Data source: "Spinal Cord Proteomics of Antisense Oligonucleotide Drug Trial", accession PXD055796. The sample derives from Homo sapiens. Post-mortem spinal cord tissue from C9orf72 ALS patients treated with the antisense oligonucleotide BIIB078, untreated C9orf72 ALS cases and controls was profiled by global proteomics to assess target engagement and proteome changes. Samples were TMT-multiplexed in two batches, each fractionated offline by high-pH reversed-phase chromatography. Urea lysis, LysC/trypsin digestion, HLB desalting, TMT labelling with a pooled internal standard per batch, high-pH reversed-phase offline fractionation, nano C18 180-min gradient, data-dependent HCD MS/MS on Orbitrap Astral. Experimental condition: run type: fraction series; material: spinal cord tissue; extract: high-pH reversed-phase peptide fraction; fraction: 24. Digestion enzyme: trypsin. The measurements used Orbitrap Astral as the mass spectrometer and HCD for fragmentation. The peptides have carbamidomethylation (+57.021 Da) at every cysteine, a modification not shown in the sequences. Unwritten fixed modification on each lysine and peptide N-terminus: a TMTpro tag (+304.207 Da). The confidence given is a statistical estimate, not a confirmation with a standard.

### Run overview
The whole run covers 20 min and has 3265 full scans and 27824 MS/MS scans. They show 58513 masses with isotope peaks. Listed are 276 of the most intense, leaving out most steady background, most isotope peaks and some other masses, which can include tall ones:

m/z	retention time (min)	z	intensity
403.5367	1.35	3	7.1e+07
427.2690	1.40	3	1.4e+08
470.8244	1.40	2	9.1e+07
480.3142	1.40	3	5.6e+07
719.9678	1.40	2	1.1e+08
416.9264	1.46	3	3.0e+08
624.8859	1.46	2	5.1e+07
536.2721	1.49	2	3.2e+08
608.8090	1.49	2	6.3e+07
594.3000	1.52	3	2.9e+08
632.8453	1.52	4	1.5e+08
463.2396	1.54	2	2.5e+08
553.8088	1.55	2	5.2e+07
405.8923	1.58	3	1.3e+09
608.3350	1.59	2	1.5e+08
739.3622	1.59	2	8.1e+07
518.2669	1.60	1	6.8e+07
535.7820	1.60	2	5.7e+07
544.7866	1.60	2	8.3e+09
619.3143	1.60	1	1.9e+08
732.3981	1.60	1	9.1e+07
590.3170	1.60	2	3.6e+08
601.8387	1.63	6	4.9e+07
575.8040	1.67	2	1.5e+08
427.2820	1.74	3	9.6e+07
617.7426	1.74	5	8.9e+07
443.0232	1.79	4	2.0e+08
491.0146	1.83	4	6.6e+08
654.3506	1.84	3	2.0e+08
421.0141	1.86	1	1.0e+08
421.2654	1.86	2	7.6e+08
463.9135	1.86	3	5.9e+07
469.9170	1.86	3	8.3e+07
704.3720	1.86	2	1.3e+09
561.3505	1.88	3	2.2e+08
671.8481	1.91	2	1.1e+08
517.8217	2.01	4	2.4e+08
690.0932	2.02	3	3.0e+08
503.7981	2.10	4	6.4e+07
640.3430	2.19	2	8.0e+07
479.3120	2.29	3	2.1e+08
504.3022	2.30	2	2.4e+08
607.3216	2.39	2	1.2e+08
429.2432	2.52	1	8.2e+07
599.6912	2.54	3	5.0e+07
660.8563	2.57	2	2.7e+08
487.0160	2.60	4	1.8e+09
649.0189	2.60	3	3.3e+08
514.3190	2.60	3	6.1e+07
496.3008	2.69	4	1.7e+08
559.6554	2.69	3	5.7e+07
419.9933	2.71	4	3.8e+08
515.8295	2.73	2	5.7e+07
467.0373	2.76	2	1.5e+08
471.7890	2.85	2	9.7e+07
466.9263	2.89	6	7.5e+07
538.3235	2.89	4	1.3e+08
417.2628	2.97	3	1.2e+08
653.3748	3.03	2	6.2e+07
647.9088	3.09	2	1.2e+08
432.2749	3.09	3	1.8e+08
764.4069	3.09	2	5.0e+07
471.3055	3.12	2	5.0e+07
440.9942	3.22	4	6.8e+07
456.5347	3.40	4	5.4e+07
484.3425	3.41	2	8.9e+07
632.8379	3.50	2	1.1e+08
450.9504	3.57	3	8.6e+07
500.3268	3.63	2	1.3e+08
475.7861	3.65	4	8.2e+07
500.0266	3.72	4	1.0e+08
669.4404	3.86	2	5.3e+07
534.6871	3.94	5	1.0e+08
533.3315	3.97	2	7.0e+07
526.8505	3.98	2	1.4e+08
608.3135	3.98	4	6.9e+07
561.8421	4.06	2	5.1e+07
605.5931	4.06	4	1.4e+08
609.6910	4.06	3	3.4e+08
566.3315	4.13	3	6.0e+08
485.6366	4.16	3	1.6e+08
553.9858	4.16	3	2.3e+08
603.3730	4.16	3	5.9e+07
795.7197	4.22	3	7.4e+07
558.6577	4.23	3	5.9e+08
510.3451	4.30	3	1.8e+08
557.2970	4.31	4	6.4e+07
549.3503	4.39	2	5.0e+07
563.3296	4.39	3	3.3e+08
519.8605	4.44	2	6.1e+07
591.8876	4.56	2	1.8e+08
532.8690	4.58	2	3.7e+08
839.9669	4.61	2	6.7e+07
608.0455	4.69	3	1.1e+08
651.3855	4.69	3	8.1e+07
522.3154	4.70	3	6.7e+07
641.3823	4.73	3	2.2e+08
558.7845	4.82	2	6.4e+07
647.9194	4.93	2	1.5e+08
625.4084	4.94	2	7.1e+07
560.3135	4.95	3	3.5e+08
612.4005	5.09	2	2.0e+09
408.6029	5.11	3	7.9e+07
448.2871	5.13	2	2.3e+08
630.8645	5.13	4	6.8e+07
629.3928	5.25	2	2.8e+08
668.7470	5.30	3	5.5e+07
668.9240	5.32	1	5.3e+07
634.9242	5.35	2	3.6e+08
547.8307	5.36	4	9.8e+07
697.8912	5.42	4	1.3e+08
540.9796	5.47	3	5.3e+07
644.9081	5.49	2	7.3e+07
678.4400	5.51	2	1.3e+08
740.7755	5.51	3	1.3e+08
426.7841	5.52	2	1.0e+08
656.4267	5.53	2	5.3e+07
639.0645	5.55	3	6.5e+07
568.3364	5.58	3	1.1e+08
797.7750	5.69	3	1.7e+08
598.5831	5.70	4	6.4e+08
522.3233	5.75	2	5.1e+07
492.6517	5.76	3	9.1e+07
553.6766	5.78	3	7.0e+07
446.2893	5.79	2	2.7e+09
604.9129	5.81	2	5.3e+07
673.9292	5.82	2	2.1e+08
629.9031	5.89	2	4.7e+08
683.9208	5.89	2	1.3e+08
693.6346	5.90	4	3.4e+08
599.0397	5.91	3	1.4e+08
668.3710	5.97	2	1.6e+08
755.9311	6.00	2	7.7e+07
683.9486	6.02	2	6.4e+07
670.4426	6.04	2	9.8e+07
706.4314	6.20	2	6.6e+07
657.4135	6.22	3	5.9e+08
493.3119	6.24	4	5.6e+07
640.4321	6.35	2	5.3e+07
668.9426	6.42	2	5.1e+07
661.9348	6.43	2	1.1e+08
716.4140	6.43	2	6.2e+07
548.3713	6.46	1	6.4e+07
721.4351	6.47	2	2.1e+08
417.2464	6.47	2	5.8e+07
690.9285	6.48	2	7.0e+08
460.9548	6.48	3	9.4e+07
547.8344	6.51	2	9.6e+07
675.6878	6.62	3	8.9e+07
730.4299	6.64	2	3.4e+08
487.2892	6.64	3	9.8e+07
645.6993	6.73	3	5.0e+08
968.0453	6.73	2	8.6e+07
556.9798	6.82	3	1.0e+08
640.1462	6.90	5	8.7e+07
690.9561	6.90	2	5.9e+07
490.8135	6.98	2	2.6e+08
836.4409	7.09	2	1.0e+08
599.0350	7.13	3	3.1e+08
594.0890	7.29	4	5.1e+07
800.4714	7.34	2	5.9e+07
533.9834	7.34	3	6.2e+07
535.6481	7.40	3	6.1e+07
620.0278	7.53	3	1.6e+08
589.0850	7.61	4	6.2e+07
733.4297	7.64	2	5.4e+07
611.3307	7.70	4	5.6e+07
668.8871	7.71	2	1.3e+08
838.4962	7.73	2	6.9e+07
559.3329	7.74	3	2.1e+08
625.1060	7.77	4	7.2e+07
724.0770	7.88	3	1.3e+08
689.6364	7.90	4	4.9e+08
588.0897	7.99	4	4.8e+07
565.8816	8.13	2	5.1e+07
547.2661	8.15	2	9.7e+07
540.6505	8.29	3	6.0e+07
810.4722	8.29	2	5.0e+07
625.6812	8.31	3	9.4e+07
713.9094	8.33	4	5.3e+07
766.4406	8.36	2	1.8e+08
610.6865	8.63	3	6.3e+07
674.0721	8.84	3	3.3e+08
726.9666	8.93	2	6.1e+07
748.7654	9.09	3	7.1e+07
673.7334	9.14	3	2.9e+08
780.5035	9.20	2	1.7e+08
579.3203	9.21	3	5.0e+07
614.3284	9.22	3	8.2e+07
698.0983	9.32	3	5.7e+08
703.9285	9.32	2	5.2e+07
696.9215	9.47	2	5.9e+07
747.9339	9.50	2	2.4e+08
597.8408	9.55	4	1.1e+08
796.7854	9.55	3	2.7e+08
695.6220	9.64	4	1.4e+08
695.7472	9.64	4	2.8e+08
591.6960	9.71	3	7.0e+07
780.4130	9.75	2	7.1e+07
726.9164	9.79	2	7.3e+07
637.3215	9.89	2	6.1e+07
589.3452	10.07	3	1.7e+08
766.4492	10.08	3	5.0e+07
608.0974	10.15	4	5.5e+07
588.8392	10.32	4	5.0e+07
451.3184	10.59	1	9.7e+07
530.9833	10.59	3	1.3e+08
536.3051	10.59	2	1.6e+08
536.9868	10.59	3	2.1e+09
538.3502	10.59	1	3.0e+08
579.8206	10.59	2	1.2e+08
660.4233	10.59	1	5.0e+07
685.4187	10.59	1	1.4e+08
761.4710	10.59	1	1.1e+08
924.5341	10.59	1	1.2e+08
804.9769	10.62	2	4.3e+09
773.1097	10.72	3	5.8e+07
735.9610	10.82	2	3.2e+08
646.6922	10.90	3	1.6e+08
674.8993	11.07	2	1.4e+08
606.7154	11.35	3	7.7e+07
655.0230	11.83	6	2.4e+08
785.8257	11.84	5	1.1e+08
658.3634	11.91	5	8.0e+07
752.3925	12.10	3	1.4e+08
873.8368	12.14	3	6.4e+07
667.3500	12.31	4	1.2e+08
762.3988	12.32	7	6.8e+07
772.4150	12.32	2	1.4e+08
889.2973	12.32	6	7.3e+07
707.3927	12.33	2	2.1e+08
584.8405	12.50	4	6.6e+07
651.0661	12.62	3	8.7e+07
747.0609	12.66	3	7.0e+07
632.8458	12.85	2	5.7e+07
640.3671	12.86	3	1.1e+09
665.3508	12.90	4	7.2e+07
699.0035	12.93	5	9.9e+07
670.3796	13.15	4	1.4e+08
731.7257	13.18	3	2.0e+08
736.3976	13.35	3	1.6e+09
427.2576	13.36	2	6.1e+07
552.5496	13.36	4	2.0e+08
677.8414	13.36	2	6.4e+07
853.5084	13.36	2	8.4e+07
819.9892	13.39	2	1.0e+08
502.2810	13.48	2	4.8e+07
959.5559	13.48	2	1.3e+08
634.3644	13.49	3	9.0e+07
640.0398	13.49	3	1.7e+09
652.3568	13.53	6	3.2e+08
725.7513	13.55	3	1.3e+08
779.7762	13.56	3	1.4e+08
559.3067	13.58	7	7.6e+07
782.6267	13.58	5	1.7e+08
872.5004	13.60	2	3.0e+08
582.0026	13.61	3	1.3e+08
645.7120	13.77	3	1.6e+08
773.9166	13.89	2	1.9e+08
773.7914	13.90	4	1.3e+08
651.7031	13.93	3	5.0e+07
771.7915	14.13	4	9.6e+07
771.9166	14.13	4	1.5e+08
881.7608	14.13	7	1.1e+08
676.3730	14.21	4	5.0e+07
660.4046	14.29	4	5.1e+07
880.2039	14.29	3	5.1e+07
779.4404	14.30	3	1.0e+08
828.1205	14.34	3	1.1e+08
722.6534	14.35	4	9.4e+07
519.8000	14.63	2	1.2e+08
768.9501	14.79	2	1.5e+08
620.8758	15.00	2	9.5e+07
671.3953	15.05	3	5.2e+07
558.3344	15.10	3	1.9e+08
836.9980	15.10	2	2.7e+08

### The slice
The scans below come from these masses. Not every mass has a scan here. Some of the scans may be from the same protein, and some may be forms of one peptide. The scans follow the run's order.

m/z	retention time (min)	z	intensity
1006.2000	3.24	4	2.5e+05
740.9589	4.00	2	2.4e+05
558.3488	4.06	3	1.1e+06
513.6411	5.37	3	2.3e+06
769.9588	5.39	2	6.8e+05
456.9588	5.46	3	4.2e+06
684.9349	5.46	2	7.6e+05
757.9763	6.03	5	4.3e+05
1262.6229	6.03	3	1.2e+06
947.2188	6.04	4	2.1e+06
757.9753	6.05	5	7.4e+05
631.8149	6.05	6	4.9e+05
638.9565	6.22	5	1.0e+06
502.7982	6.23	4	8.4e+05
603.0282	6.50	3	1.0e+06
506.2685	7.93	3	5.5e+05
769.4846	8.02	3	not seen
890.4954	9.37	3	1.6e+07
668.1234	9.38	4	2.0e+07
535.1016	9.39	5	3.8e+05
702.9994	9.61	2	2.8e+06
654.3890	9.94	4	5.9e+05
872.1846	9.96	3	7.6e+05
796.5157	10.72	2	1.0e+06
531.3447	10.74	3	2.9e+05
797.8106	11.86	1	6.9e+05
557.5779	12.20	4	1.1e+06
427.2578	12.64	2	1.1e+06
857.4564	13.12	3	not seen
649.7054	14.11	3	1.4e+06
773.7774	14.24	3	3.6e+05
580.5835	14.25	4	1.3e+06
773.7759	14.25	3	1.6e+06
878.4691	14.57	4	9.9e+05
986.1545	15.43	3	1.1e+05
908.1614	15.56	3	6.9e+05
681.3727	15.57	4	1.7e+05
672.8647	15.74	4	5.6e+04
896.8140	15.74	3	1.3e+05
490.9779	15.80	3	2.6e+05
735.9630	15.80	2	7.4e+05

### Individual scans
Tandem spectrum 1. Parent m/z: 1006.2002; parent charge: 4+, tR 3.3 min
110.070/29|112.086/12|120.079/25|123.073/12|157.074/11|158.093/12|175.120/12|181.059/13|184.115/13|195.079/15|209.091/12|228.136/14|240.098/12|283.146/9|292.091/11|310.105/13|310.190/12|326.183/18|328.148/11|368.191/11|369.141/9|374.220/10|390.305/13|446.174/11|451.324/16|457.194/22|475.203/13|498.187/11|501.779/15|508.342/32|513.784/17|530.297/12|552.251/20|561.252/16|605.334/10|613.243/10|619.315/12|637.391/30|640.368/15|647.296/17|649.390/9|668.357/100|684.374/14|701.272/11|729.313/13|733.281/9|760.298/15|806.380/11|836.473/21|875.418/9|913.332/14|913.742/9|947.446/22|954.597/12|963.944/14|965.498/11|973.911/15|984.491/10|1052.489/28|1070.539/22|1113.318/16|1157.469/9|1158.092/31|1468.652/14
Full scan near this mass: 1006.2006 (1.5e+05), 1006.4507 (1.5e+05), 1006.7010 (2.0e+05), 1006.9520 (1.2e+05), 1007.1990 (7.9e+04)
Match: EGGGDSSASSPTEEEQEQGEIGACSDEGTAQEGK (about even)
Explained peaks:
y_1 451.32
y_2 508.34
y_3 637.39
y_5 836.47
b_4 605.33
b_9 1052.49
y_3-H2O^2+ 310.19
y_4-H2O^2+ 374.22
y_11-NH3 1468.65
b_3-H2O 530.30
b_8-H2O 947.45

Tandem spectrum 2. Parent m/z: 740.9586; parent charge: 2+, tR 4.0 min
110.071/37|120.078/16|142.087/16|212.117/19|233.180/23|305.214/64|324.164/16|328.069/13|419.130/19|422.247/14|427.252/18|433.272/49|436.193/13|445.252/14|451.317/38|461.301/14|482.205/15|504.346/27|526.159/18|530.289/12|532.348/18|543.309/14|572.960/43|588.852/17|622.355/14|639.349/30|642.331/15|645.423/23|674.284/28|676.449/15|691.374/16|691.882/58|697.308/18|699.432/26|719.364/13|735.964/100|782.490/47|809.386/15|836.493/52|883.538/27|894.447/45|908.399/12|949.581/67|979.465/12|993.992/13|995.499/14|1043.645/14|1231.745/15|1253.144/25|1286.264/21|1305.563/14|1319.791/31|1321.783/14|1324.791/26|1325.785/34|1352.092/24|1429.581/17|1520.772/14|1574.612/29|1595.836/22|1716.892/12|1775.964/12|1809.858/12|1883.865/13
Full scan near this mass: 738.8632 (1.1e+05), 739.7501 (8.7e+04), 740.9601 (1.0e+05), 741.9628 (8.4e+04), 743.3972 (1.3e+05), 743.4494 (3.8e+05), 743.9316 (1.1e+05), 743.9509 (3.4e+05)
Match: QVLHTFK (almost certain)
Explained peaks:
y_1 451.32
y_3 699.43
y_4 836.49
y_5 949.58
b_1 433.27
b_2 532.35
b_3 645.42
b_4 782.49
b_5 883.54
a_2 504.35
immonium H 110.07
tag ion 305.21

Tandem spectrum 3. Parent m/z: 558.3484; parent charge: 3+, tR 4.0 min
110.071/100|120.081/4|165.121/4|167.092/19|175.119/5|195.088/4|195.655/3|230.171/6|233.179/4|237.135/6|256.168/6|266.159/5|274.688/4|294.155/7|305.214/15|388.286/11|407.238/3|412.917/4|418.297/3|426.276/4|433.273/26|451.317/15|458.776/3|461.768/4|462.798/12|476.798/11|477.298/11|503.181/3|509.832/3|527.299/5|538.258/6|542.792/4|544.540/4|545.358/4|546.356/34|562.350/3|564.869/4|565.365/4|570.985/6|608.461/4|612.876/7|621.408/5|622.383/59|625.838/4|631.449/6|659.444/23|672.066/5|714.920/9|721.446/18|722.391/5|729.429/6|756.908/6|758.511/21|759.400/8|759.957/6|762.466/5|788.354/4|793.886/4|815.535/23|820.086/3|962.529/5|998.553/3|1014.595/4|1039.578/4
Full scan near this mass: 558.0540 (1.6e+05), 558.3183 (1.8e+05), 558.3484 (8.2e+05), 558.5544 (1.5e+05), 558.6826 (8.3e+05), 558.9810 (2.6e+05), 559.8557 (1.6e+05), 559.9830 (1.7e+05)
Match: QLIVGHVGNK (almost certain)
Explained peaks:
y_1 451.32
y_2 565.37
y_3 622.38
y_4 721.45
y_7 1014.60
b_1 433.27
b_2 546.36
b_3 659.44
b_4 758.51
b_5 815.54
b_6^2+ 476.80
a_3 631.45
int GH-CO 167.09
int GH 195.09
int HV 237.14
int VGH 294.16
int IVGH 407.24
immonium H 110.07
tag ion 305.21
b_6^2+ M+1 477.30

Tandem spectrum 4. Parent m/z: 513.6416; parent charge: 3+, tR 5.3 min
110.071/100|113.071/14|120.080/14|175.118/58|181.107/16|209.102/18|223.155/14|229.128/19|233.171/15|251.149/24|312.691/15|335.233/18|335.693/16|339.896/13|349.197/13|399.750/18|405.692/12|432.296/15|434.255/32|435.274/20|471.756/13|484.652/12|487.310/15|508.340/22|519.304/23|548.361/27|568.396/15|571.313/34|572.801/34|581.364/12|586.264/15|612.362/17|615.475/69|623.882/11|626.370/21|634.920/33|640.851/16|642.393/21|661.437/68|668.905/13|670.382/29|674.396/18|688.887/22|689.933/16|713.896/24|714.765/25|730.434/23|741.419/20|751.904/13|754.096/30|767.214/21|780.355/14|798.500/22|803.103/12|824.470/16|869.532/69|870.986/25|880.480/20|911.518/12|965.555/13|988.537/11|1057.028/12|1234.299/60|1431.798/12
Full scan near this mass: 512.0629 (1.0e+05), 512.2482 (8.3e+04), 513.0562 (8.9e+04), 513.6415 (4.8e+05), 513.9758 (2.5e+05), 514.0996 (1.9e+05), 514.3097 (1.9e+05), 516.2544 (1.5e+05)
Match: EHVAHLLFLR (almost certain)
Explained peaks:
y_1 175.12
y_3 435.27
y_4 548.36
y_5 661.44
y_6 798.50
y_6^2+ 399.75
y_7 869.53
b_1 434.26
b_2 571.31
b_3 670.38
b_3^2+ 335.69
b_4 741.42
a_3 642.39
immonium H 110.07
immonium F 120.08

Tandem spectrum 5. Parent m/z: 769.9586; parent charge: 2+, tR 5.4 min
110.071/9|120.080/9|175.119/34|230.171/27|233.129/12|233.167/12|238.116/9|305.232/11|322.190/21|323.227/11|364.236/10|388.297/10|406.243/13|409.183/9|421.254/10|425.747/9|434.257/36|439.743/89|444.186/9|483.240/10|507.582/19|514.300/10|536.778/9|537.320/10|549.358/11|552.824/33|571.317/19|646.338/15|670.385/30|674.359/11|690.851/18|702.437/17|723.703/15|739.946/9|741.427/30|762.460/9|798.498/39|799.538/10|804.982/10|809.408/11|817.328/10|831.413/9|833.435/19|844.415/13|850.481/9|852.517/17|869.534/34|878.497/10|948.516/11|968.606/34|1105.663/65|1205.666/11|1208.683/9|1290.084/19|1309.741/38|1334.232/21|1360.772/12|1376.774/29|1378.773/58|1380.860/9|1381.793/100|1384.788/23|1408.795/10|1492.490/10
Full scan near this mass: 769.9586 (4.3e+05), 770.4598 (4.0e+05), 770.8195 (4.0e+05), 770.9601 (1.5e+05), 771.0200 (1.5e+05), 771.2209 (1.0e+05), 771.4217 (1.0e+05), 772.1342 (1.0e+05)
Same neutral mass as scan 4, in a different charge state and at about the same time. Shared peaks include that scan's b_1, b_2, b_3, b_4, y_1, y_6 and y_7.
Match: EHVAHLLFLR (almost certain)
Explained peaks:
y_1 175.12
y_6 798.50
y_7 869.53
y_8 968.61
y_9 1105.66
b_1 434.26
b_2 571.32
b_3 670.39
b_4 741.43
b_5^2+ 439.74
b_7^2+ 552.82
y_7-NH3 852.52
int AHL 322.19
int HLL 364.24
int VAHL 421.25
immonium H 110.07
immonium F 120.08

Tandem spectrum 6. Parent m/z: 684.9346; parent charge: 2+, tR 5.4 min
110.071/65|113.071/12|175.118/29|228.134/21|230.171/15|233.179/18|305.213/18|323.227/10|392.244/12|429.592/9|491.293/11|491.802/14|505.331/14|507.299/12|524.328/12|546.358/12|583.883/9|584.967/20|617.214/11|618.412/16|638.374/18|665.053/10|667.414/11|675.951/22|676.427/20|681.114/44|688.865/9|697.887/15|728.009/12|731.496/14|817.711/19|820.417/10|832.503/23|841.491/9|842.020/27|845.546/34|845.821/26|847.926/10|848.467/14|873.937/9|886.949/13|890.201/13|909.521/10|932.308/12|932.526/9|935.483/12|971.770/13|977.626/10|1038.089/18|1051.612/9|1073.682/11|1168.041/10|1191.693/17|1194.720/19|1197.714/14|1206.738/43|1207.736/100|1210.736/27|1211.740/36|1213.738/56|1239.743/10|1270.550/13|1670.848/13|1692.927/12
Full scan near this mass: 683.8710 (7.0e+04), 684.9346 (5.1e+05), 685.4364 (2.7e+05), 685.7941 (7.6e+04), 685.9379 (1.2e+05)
Match: SIILNHVIR (almost certain)
Explained peaks:
y_1 175.12
y_4 524.33
y_5 638.37
y_8 977.63
b_1 392.24
b_2 505.33
b_3 618.41
b_4 731.50
b_5 845.55
b_6^2+ 491.80
y_4-NH3 507.30
precursor-NH3^2+ 676.43
immonium H 110.07
tag ion 305.21

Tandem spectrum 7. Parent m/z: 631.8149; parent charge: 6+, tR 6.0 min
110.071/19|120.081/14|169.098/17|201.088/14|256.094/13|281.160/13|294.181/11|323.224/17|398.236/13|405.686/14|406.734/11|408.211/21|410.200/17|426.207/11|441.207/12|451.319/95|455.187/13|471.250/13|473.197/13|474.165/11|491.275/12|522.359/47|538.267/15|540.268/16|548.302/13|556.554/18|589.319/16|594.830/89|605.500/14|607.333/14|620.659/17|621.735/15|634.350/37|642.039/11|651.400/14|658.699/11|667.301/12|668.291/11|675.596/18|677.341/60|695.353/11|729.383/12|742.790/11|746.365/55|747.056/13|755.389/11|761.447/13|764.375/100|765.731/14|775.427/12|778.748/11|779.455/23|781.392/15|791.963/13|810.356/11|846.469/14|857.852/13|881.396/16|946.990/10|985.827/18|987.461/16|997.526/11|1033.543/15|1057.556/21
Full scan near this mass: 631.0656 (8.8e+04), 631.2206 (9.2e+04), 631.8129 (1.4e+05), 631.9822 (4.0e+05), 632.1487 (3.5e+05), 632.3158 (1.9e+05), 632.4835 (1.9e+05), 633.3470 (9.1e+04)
Match: GEGESPPVNGTDEAAGATGDAIEPAPPSQGAEAK (highly likely)
Explained peaks:
y_1 451.32
y_2 522.36
y_3 651.40
y_5 779.46
y_9^2+ 594.83
b_2 491.28
b_3 548.30
b_4 677.34
b_5 764.38
b_8 1057.56
y_5-H2O 761.45
b_5-H2O 746.37
int PA 169.10
int EA 201.09
int PPV 294.18
int PPSQ 410.20
int PSQGA 441.21

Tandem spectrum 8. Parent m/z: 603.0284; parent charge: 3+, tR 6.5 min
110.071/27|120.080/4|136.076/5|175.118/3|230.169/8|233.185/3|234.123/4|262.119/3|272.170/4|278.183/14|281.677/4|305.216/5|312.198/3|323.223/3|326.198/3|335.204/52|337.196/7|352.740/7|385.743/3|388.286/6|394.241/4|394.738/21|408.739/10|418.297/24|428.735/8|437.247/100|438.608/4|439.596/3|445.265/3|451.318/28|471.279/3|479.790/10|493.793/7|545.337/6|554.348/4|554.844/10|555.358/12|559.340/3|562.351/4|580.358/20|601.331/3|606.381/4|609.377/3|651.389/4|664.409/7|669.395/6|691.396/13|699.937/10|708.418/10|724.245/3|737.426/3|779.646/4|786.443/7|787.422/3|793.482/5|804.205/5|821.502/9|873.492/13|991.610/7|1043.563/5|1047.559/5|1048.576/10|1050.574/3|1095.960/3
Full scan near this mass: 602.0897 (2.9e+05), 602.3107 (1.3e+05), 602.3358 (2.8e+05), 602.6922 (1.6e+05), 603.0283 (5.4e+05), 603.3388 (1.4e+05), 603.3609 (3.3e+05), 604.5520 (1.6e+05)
Match: IHNFGLIQEK (almost certain)
Explained peaks:
y_1 451.32
y_2 580.36
y_3 708.42
y_4 821.50
y_6 991.61
b_1 418.30
b_2 555.36
b_2^2+ 278.18
b_3 669.40
b_3^2+ 335.20
b_4^2+ 408.74
b_5 873.49
b_5^2+ 437.25
b_6^2+ 493.79
y_2-H2O 562.35
y_2-H2O^2+ 281.68
y_3-NH3 691.40
b_3-H2O 651.39
b_3-H2O^2+ 326.20
b_5-NH3^2+ 428.74
int NF-CO 234.12
int NF 262.12
immonium H 110.07
immonium F 120.08
tag ion 305.22

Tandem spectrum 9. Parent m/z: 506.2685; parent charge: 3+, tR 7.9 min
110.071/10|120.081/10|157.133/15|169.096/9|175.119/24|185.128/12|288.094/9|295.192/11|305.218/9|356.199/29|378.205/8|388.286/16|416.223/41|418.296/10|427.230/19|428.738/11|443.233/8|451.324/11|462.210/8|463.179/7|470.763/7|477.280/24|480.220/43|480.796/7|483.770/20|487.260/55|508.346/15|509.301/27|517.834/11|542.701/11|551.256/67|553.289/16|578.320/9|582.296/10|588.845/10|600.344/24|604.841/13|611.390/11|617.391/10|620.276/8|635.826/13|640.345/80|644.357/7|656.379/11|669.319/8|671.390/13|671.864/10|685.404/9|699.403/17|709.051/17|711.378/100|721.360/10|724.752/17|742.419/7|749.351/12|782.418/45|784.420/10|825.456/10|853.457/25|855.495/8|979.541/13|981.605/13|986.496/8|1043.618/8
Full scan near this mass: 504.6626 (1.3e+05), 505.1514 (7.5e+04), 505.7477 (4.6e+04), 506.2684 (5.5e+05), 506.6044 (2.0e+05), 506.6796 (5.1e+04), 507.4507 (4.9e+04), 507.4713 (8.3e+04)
Match: FGMAAALAGTM(+15.99)R (almost certain)
Explained peaks:
y_1 175.12
y_4 480.22
y_5 551.26
b_2 509.30
b_3 640.35
b_4 711.38
b_5 782.42
b_6 853.46
y_4-CH4SO 416.22
y_4-H2O 462.21
y_5-CH4SO 487.26
y_6-CH4SO 600.34
y_8-CH4SO 742.42
a_6 825.46
immonium F 120.08

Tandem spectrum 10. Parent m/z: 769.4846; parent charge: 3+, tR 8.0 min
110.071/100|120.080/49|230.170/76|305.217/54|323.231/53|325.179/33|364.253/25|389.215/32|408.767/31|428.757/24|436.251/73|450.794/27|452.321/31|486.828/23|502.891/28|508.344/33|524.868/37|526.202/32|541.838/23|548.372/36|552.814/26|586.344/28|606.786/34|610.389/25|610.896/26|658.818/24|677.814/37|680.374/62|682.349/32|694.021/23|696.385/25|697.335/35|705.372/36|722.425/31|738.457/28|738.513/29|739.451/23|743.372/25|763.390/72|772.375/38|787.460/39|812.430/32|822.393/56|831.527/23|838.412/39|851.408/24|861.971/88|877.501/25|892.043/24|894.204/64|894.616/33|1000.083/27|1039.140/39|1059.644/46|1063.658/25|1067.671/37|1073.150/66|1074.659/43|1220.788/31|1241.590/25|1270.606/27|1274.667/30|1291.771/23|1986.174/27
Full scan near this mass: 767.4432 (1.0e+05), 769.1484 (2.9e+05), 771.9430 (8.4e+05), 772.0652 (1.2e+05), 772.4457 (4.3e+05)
Match: not identified

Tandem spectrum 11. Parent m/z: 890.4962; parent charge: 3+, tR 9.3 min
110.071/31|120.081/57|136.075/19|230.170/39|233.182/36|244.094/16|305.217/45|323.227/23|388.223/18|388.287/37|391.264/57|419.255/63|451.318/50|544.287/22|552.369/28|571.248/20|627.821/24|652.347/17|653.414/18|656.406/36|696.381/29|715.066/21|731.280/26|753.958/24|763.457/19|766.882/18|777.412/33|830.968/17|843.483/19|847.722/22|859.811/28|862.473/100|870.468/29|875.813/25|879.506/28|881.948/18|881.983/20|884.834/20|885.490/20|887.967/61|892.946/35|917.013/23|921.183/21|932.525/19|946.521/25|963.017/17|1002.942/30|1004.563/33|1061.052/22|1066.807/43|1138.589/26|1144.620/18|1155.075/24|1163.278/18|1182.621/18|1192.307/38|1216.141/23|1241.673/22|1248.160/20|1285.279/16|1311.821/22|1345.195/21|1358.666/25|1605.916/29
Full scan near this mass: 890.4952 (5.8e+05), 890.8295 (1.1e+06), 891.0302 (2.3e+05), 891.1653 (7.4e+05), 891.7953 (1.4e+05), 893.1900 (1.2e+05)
Match: NWGLSFYADKPETTK (almost certain)
Explained peaks:
y_1 451.32
y_2 552.37
y_3 653.41
y_5 879.51
y_6 1311.82
y_6^2+ 656.41
y_9^2+ 830.97
y_12^2+ 1004.56
b_1 419.26
b_5 862.47
b_9 1358.67
a_1 391.26
immonium F 120.08
immonium Y 136.08

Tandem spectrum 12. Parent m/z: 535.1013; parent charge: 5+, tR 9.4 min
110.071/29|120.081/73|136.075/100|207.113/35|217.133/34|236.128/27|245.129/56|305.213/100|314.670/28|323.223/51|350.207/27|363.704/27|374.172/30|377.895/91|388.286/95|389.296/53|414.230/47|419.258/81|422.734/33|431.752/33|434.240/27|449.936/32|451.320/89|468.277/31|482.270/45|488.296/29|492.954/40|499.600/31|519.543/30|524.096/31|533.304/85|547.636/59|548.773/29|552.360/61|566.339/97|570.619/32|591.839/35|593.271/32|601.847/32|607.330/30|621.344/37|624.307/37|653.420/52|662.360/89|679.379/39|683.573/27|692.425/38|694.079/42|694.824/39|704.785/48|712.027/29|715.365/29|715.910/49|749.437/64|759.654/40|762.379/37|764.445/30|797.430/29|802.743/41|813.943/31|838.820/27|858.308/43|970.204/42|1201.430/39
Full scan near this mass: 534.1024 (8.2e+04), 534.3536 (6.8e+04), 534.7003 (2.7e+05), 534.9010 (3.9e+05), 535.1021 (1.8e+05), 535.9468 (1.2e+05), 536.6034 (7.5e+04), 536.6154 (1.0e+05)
Match: NWGLSFYADKPETTK isolated at M+2 (more likely than not)
Explained peaks:
y_1 451.32
y_2 552.36
y_3 653.42
y_8^2+ 749.44
b_1 419.26
b_3 662.36
y_4-H2O 764.45
y_5-NH3^2+ 431.75
immonium F 120.08
immonium Y 136.08
tag ion 305.21

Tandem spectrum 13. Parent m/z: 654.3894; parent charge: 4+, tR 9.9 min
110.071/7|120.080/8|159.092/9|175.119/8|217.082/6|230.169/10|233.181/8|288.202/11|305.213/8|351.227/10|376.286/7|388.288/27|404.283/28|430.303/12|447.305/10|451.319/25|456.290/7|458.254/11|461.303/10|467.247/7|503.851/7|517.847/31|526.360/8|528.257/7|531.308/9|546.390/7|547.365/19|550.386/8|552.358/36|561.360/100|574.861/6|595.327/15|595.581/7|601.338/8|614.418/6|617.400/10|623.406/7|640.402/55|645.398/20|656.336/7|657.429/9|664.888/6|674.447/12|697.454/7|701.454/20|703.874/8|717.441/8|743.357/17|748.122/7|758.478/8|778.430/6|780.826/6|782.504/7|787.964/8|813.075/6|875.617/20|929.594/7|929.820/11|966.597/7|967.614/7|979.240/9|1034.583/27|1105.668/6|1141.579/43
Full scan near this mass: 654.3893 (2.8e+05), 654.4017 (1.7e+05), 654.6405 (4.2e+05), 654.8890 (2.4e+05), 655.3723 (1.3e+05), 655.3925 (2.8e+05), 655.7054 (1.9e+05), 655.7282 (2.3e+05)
Match: VPLSVQLKPEVSPTQDIR (highly likely)
Explained peaks:
y_1 175.12
y_2 288.20
y_8^2+ 458.25
y_10 1141.58
b_1 404.28
b_3 614.42
b_4 701.45
y_11-H2O^2+ 778.43
b_5-H2O 782.50
a_1 376.29
tag ion 305.21

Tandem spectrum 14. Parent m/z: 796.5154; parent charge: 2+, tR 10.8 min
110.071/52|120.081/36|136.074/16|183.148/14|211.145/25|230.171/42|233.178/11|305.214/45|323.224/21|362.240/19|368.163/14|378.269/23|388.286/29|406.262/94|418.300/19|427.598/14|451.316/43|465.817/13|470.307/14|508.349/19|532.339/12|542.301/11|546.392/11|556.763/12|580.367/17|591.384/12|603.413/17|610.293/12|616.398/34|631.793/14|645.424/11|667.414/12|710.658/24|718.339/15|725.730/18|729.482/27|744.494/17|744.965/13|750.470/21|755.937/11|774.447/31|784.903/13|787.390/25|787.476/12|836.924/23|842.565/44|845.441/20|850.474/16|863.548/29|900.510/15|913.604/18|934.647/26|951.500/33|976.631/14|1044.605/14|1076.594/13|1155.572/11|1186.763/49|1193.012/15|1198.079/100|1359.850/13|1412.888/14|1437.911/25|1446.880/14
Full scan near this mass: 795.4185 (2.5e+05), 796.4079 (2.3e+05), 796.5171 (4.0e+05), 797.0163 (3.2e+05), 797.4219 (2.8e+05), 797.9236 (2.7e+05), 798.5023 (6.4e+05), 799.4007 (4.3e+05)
Match: TPLILAVEK (almost certain)
Explained peaks:
y_1 451.32
y_2 580.37
y_4 750.47
y_5 863.55
y_6 976.63
y_8 1186.76
b_1 406.26
b_3 616.40
b_4 729.48
b_5 842.57
b_6 913.60
a_1 378.27
int PLILA 508.35
tag ion 305.21

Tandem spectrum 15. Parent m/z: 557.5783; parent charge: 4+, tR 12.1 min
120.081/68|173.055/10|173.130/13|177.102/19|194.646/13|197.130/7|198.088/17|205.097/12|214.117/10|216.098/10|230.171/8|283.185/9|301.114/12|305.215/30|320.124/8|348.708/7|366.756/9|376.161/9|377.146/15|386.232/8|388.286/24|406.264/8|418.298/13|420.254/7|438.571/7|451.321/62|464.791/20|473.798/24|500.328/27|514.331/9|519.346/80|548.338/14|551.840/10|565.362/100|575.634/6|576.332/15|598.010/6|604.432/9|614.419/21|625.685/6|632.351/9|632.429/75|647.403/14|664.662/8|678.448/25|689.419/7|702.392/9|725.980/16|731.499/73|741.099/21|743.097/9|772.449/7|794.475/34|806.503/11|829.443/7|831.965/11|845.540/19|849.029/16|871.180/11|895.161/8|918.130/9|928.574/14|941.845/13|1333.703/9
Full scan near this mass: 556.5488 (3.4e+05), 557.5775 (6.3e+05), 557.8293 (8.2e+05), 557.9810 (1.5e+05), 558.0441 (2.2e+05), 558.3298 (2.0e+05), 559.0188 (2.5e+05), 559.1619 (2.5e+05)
Match: LTIVNTVGFGDQINK (almost certain)
Explained peaks:
y_1 451.32
y_2 565.36
y_2^2+ 283.19
y_3 678.45
y_4 806.50
b_1 418.30
b_2 519.35
b_3 632.43
b_4 731.50
b_5 845.54
y_2-NH3 548.34
y_9-H2O^2+ 632.35
b_3-H2O 614.42
b_6-H2O 928.57
a_3 604.43
int GD 173.06
int GF-CO 177.10
int NT-H2O 198.09
int GF 205.10
int VN 214.12
int NT 216.10
int GDQ 301.11
int FGD 320.12
int GFGD 377.15
immonium F 120.08
tag ion 305.22

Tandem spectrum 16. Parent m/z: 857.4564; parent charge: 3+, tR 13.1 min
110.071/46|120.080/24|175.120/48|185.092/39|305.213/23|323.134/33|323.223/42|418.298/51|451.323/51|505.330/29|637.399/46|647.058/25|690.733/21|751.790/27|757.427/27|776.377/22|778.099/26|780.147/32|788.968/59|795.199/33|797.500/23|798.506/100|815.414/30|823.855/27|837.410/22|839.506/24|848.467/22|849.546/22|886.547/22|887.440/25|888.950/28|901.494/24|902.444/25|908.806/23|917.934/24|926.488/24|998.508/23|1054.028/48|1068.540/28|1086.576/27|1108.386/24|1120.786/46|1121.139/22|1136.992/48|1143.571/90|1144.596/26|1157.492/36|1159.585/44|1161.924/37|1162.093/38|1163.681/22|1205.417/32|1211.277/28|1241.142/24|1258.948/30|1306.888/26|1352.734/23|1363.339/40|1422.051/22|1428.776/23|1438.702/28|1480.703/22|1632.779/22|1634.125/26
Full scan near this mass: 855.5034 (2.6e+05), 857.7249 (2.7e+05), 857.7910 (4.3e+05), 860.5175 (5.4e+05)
Match: LSPPVPSCSVVGAISSYYVQR (highly likely)
Explained peaks:
y_1 175.12
y_6 815.41
y_7 902.44
y_9 1086.58
y_10 1143.57
y_13 1428.78
b_1 418.30
b_2 505.33
b_5 798.51
y_8-NH3 998.51
y_9-H2O 1068.54

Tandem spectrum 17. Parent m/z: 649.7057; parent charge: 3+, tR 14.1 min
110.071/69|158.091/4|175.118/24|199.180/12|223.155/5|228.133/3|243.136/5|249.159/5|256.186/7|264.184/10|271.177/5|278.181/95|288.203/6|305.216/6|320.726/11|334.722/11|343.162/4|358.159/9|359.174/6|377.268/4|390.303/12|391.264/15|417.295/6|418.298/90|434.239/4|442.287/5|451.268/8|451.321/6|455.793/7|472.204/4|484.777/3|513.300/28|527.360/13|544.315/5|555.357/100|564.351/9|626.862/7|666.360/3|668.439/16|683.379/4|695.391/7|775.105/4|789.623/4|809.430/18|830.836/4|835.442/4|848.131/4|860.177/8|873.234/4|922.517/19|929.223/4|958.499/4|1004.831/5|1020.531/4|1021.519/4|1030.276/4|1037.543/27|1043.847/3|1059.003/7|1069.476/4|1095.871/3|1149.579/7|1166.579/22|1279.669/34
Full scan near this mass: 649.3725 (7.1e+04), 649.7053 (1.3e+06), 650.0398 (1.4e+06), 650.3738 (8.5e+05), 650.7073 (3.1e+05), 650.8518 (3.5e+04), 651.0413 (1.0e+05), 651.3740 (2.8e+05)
Match: LHILEDLNMLYIR (almost certain)
Explained peaks:
y_1 175.12
y_2 288.20
y_3 451.27
y_4 564.35
y_5 695.39
y_6 809.43
y_7 922.52
y_8 1037.54
y_9 1166.58
y_10 1279.67
b_1 418.30
b_2 555.36
b_2^2+ 278.18
b_3 668.44
b_3^2+ 334.72
b_4^2+ 391.26
b_5^2+ 455.79
b_6^2+ 513.30
b_8^2+ 626.86
y_1-NH3 158.09
y_2-NH3 271.18
y_3-NH3 434.24
b_9-H2O^2+ 683.38
a_1 390.30
a_2 527.36
int LN 228.13
int LE 243.14
int DLN 343.16
int LED 358.16
int LNM 359.17
int EDLN 472.20
immonium H 110.07
tag ion 305.22

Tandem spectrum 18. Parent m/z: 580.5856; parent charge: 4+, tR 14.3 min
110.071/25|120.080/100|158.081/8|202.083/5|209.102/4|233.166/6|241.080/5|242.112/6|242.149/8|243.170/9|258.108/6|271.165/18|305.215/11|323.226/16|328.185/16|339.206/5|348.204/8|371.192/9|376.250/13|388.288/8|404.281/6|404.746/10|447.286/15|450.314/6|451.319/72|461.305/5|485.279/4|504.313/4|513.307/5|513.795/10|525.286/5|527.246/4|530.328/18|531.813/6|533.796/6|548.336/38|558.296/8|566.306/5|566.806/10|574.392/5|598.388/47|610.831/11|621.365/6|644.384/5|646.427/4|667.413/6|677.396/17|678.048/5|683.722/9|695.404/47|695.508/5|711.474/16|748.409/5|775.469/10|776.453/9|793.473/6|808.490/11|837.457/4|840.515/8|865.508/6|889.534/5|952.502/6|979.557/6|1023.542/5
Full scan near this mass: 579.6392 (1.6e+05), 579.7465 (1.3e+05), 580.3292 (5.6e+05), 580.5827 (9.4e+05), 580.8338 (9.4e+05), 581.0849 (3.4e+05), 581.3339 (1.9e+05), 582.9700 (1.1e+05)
Match: AATFIGNSTAIQELFK (almost certain)
Explained peaks:
y_1 451.32
y_2 598.39
y_3 711.47
y_4 840.52
b_1 376.25
b_2 447.29
b_3 548.34
b_4 695.40
b_5 808.49
b_6 865.51
b_7 979.56
b_3-H2O 530.33
b_4-H2O 677.40
a_4 667.41
int NS 202.08
int IQ 242.15
int QE 258.11
int IQE 371.19
immonium F 120.08
tag ion 305.22

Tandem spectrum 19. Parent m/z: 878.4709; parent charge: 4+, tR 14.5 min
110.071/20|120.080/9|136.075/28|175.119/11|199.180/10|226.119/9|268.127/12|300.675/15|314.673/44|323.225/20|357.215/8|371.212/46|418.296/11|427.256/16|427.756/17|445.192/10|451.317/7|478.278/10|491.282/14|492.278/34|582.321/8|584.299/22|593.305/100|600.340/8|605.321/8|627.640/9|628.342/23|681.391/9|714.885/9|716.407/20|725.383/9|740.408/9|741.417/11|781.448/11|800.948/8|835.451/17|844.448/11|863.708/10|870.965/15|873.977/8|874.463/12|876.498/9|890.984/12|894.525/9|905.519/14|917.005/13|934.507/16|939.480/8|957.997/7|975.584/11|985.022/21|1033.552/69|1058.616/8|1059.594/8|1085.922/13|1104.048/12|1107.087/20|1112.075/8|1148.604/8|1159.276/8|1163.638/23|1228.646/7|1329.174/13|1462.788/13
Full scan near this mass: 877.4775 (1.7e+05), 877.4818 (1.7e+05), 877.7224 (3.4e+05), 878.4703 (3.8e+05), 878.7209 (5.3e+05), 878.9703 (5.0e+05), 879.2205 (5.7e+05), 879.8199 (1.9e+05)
Match: GEHLLESDLFPTSTSLSPFYLRPPSFLR (almost certain)
Explained peaks:
y_1 175.12
y_6 716.41
y_12^2+ 740.41
y_15^2+ 890.98
y_16^2+ 934.51
y_17^2+ 985.02
y_18^2+ 1033.55
y_19^2+ 1107.09
y_20^2+ 1163.64
y_23^2+ 1329.17
b_2 491.28
b_3 628.34
b_3^2+ 314.67
b_4 741.42
b_4^2+ 371.21
b_5^2+ 427.76
b_6^2+ 492.28
b_8^2+ 593.31
y_12-NH3 1462.79
b_8-H2O^2+ 584.30
a_3 600.34
precursor-H2O^4+ 873.98
int LESD 445.19
immonium H 110.07
immonium F 120.08
immonium Y 136.08

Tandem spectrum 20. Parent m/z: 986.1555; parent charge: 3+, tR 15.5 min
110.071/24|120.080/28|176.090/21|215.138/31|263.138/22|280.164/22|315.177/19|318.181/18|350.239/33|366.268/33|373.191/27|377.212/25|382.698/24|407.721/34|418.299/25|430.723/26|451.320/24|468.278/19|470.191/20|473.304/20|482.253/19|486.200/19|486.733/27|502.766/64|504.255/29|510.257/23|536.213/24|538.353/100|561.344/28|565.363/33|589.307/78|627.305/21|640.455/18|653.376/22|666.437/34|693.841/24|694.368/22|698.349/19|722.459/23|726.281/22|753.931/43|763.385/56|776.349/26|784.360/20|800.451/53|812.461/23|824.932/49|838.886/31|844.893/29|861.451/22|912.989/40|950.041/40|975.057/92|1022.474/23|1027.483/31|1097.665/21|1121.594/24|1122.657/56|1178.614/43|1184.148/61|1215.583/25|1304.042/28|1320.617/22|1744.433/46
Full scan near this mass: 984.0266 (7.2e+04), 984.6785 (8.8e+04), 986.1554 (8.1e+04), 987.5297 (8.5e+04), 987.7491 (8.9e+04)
Match: AGQSDPFLGM(+15.99)IMGLGGGMDFDSK isolated at M+1 (less likely) or AGQSDPFLGMIMGLGGGM(+15.99)DFDSK isolated at M+1 (less likely) or AGQSDPFLGMIM(+15.99)GLGGGMDFDSK isolated at M+1 (less likely)
Explained peaks, taking the likeliest candidate:
y_1 451.32
y_2 538.35
y_3 653.38
y_4 800.45
b_5 763.39
immonium F 120.08

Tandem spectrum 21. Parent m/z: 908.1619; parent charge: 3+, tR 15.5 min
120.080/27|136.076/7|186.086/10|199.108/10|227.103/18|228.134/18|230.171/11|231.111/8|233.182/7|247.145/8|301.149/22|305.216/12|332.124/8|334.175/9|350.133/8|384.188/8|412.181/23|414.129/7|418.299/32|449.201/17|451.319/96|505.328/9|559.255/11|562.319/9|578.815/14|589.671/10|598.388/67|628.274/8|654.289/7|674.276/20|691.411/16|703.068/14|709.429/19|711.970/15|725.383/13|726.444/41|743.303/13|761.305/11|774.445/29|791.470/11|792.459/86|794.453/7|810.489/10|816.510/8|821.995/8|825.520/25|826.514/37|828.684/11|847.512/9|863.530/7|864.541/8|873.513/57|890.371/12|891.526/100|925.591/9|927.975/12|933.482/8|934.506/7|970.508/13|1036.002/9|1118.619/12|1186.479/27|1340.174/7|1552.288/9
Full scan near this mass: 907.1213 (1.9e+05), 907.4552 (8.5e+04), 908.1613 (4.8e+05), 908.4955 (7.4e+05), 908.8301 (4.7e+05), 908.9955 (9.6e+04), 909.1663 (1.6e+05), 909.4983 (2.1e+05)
Match: LSWTVPEGQFDSFVVQFK (almost certain)
Explained peaks:
y_1 451.32
y_2 598.39
y_3 726.44
y_4 825.52
b_1 418.30
b_2 505.33
b_3 691.41
b_4 792.46
b_5 891.53
y_3-NH3 709.43
b_4-H2O 774.45
b_5-H2O 873.51
a_5 863.53
int GQ 186.09
int PE-CO 199.11
int PE 227.10
int VQ 228.13
int FV 247.15
int FDS-H2O 332.12
int SFV 334.18
int FDS 350.13
int PEGQ 412.18
int DSFV 449.20
int PEGQF 559.26
int PEGQFD 674.28
immonium F 120.08
tag ion 305.22

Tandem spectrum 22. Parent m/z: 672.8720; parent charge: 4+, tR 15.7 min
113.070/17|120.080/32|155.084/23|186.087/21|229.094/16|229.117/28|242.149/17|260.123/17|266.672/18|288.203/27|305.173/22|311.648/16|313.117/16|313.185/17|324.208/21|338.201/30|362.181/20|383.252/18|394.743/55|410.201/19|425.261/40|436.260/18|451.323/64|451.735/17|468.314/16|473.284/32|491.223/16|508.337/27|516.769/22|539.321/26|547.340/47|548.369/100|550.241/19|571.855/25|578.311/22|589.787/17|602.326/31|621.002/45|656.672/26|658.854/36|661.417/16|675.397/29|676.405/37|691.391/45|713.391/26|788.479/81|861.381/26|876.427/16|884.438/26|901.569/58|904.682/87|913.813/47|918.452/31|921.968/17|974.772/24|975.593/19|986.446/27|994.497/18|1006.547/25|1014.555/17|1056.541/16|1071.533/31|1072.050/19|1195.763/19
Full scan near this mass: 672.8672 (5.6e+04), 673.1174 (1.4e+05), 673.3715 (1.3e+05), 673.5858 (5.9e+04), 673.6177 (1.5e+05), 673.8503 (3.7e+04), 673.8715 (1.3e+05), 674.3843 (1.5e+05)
Match: ELQLILQALGTSQANMAEGQLR (highly likely)
Explained peaks:
y_2 288.20
y_4 473.28
y_5 602.33
y_8 918.45
b_2 547.34
b_3 675.40
b_4 788.48
b_5 901.57

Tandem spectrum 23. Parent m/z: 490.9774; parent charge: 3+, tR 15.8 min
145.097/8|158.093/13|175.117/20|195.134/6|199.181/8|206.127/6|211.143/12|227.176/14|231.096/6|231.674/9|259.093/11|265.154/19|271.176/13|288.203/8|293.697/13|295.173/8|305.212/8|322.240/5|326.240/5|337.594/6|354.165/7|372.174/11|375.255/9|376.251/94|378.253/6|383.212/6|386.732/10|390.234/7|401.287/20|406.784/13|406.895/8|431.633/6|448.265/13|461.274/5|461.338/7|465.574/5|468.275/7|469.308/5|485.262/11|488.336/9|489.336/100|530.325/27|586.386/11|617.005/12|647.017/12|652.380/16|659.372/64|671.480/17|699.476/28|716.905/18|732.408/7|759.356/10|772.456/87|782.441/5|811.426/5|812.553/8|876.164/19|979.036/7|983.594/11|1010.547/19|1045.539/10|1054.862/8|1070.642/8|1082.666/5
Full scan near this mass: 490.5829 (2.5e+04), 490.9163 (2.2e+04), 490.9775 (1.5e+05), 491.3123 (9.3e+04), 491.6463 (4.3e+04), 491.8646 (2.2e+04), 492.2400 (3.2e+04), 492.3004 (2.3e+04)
Match: ALPILEELLR (almost certain)
Explained peaks:
y_1 175.12
y_2 288.20
y_3 401.29
y_4 530.33
y_5 659.37
y_6 772.46
y_6^2+ 386.73
b_1 376.25
b_2 489.34
b_3 586.39
b_4 699.48
b_5 812.55
b_7 1070.64
y_1-NH3 158.09
y_2-NH3 271.18
a_2 461.34
a_4 671.48
int IL-CO 199.18
int LP 211.14
int IL 227.18
int EE-CO 231.10
int EE 259.09
int LEE-H2O 354.17
int LEE 372.17
int ILEE 485.26
tag ion 305.21

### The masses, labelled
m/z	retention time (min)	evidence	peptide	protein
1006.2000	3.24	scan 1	EGGGDSSASSPTEEEQEQGEIGACSDEGTAQEGK (uncertain)	MARCKSL1, if the peptide is right
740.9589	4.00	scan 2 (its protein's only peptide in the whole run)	QVLHTFK	FSD1 (rests on one peptide)
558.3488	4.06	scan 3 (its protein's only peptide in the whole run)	QLIVGHVGNK	FAM120C (rests on one peptide)
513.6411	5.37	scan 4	EHVAHLLFLR	ORM2
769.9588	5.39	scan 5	EHVAHLLFLR	ORM2
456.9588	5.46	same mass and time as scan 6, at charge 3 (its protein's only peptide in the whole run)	SIILNHVIR	ELMO2 (rests on one peptide)
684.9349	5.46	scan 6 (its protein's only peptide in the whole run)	SIILNHVIR	ELMO2 (rests on one peptide)
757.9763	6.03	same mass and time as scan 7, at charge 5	GEGESPPVNGTDEAAGATGDAIEPAPPSQGAEAK	MARCKSL1
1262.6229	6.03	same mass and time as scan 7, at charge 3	GEGESPPVNGTDEAAGATGDAIEPAPPSQGAEAK	MARCKSL1
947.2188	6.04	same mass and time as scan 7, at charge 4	GEGESPPVNGTDEAAGATGDAIEPAPPSQGAEAK	MARCKSL1
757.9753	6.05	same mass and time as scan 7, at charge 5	GEGESPPVNGTDEAAGATGDAIEPAPPSQGAEAK	MARCKSL1
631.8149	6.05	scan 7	GEGESPPVNGTDEAAGATGDAIEPAPPSQGAEAK	MARCKSL1
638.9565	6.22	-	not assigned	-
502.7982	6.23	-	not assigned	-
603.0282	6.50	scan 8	IHNFGLIQEK	ACADVL
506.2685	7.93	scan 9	FGMAAALAGTM(+15.99)R	ACADVL
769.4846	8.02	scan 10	not assigned	-
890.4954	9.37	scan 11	NWGLSFYADKPETTK	ORM2
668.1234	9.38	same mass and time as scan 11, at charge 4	NWGLSFYADKPETTK	ORM2
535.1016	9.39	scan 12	NWGLSFYADKPETTK isolated at M+2 (uncertain)	ORM2, if the peptide is right
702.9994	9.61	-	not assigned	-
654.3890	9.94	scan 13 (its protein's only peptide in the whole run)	VPLSVQLKPEVSPTQDIR	RBCK1 (rests on one peptide)
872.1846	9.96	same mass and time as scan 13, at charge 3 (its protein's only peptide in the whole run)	VPLSVQLKPEVSPTQDIR	RBCK1 (rests on one peptide)
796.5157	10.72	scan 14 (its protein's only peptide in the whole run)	TPLILAVEK	RNASEL (rests on one peptide)
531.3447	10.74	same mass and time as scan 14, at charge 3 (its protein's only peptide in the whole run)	TPLILAVEK	RNASEL (rests on one peptide)
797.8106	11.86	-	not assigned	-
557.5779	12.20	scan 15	LTIVNTVGFGDQINK	SEPTIN10
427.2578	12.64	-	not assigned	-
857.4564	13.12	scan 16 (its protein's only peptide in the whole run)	LSPPVPSCSVVGAISSYYVQR	XYLB (rests on one peptide)
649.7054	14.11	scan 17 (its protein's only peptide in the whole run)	LHILEDLNMLYIR	RTKN (rests on one peptide)
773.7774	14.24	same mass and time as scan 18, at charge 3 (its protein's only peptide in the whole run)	AATFIGNSTAIQELFK	TUBB4A (rests on one peptide)
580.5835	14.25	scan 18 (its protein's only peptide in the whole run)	AATFIGNSTAIQELFK	TUBB4A (rests on one peptide)
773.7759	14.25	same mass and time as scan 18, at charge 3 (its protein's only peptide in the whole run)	AATFIGNSTAIQELFK	TUBB4A (rests on one peptide)
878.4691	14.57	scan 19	GEHLLESDLFPTSTSLSPFYLRPPSFLR	CRYAB
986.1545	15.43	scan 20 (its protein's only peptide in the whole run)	AGQSDPFLGM(+15.99)IMGLGGGMDFDSK isolated at M+1 (only a guess)	SIRT2, if the peptide is right (rests on one peptide)
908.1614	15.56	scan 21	LSWTVPEGQFDSFVVQFK	TNXB
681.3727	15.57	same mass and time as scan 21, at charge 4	LSWTVPEGQFDSFVVQFK	TNXB
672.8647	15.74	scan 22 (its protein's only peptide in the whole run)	ELQLILQALGTSQANMAEGQLR	GATB (rests on one peptide)
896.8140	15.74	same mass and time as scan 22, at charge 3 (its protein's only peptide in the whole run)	ELQLILQALGTSQANMAEGQLR	GATB (rests on one peptide)
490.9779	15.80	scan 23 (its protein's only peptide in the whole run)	ALPILEELLR	TMTC3 (rests on one peptide)
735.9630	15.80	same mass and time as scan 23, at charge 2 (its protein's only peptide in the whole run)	ALPILEELLR	TMTC3 (rests on one peptide)

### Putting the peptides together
- Scans 4, 5 and 11: 2 peptides of Alpha-1-acid glycoprotein 2 (ORM2, P19652). These scans cover residues 114-123 and 139-153 of its 201 residues. Scan 12 may belong here too.
- Scans 8 and 9: 2 peptides of Very long-chain specific acyl-CoA dehydrogenase, mitochondrial (ACADVL, P49748). These scans cover residues 342-353 and 373-382 of its 655 residues.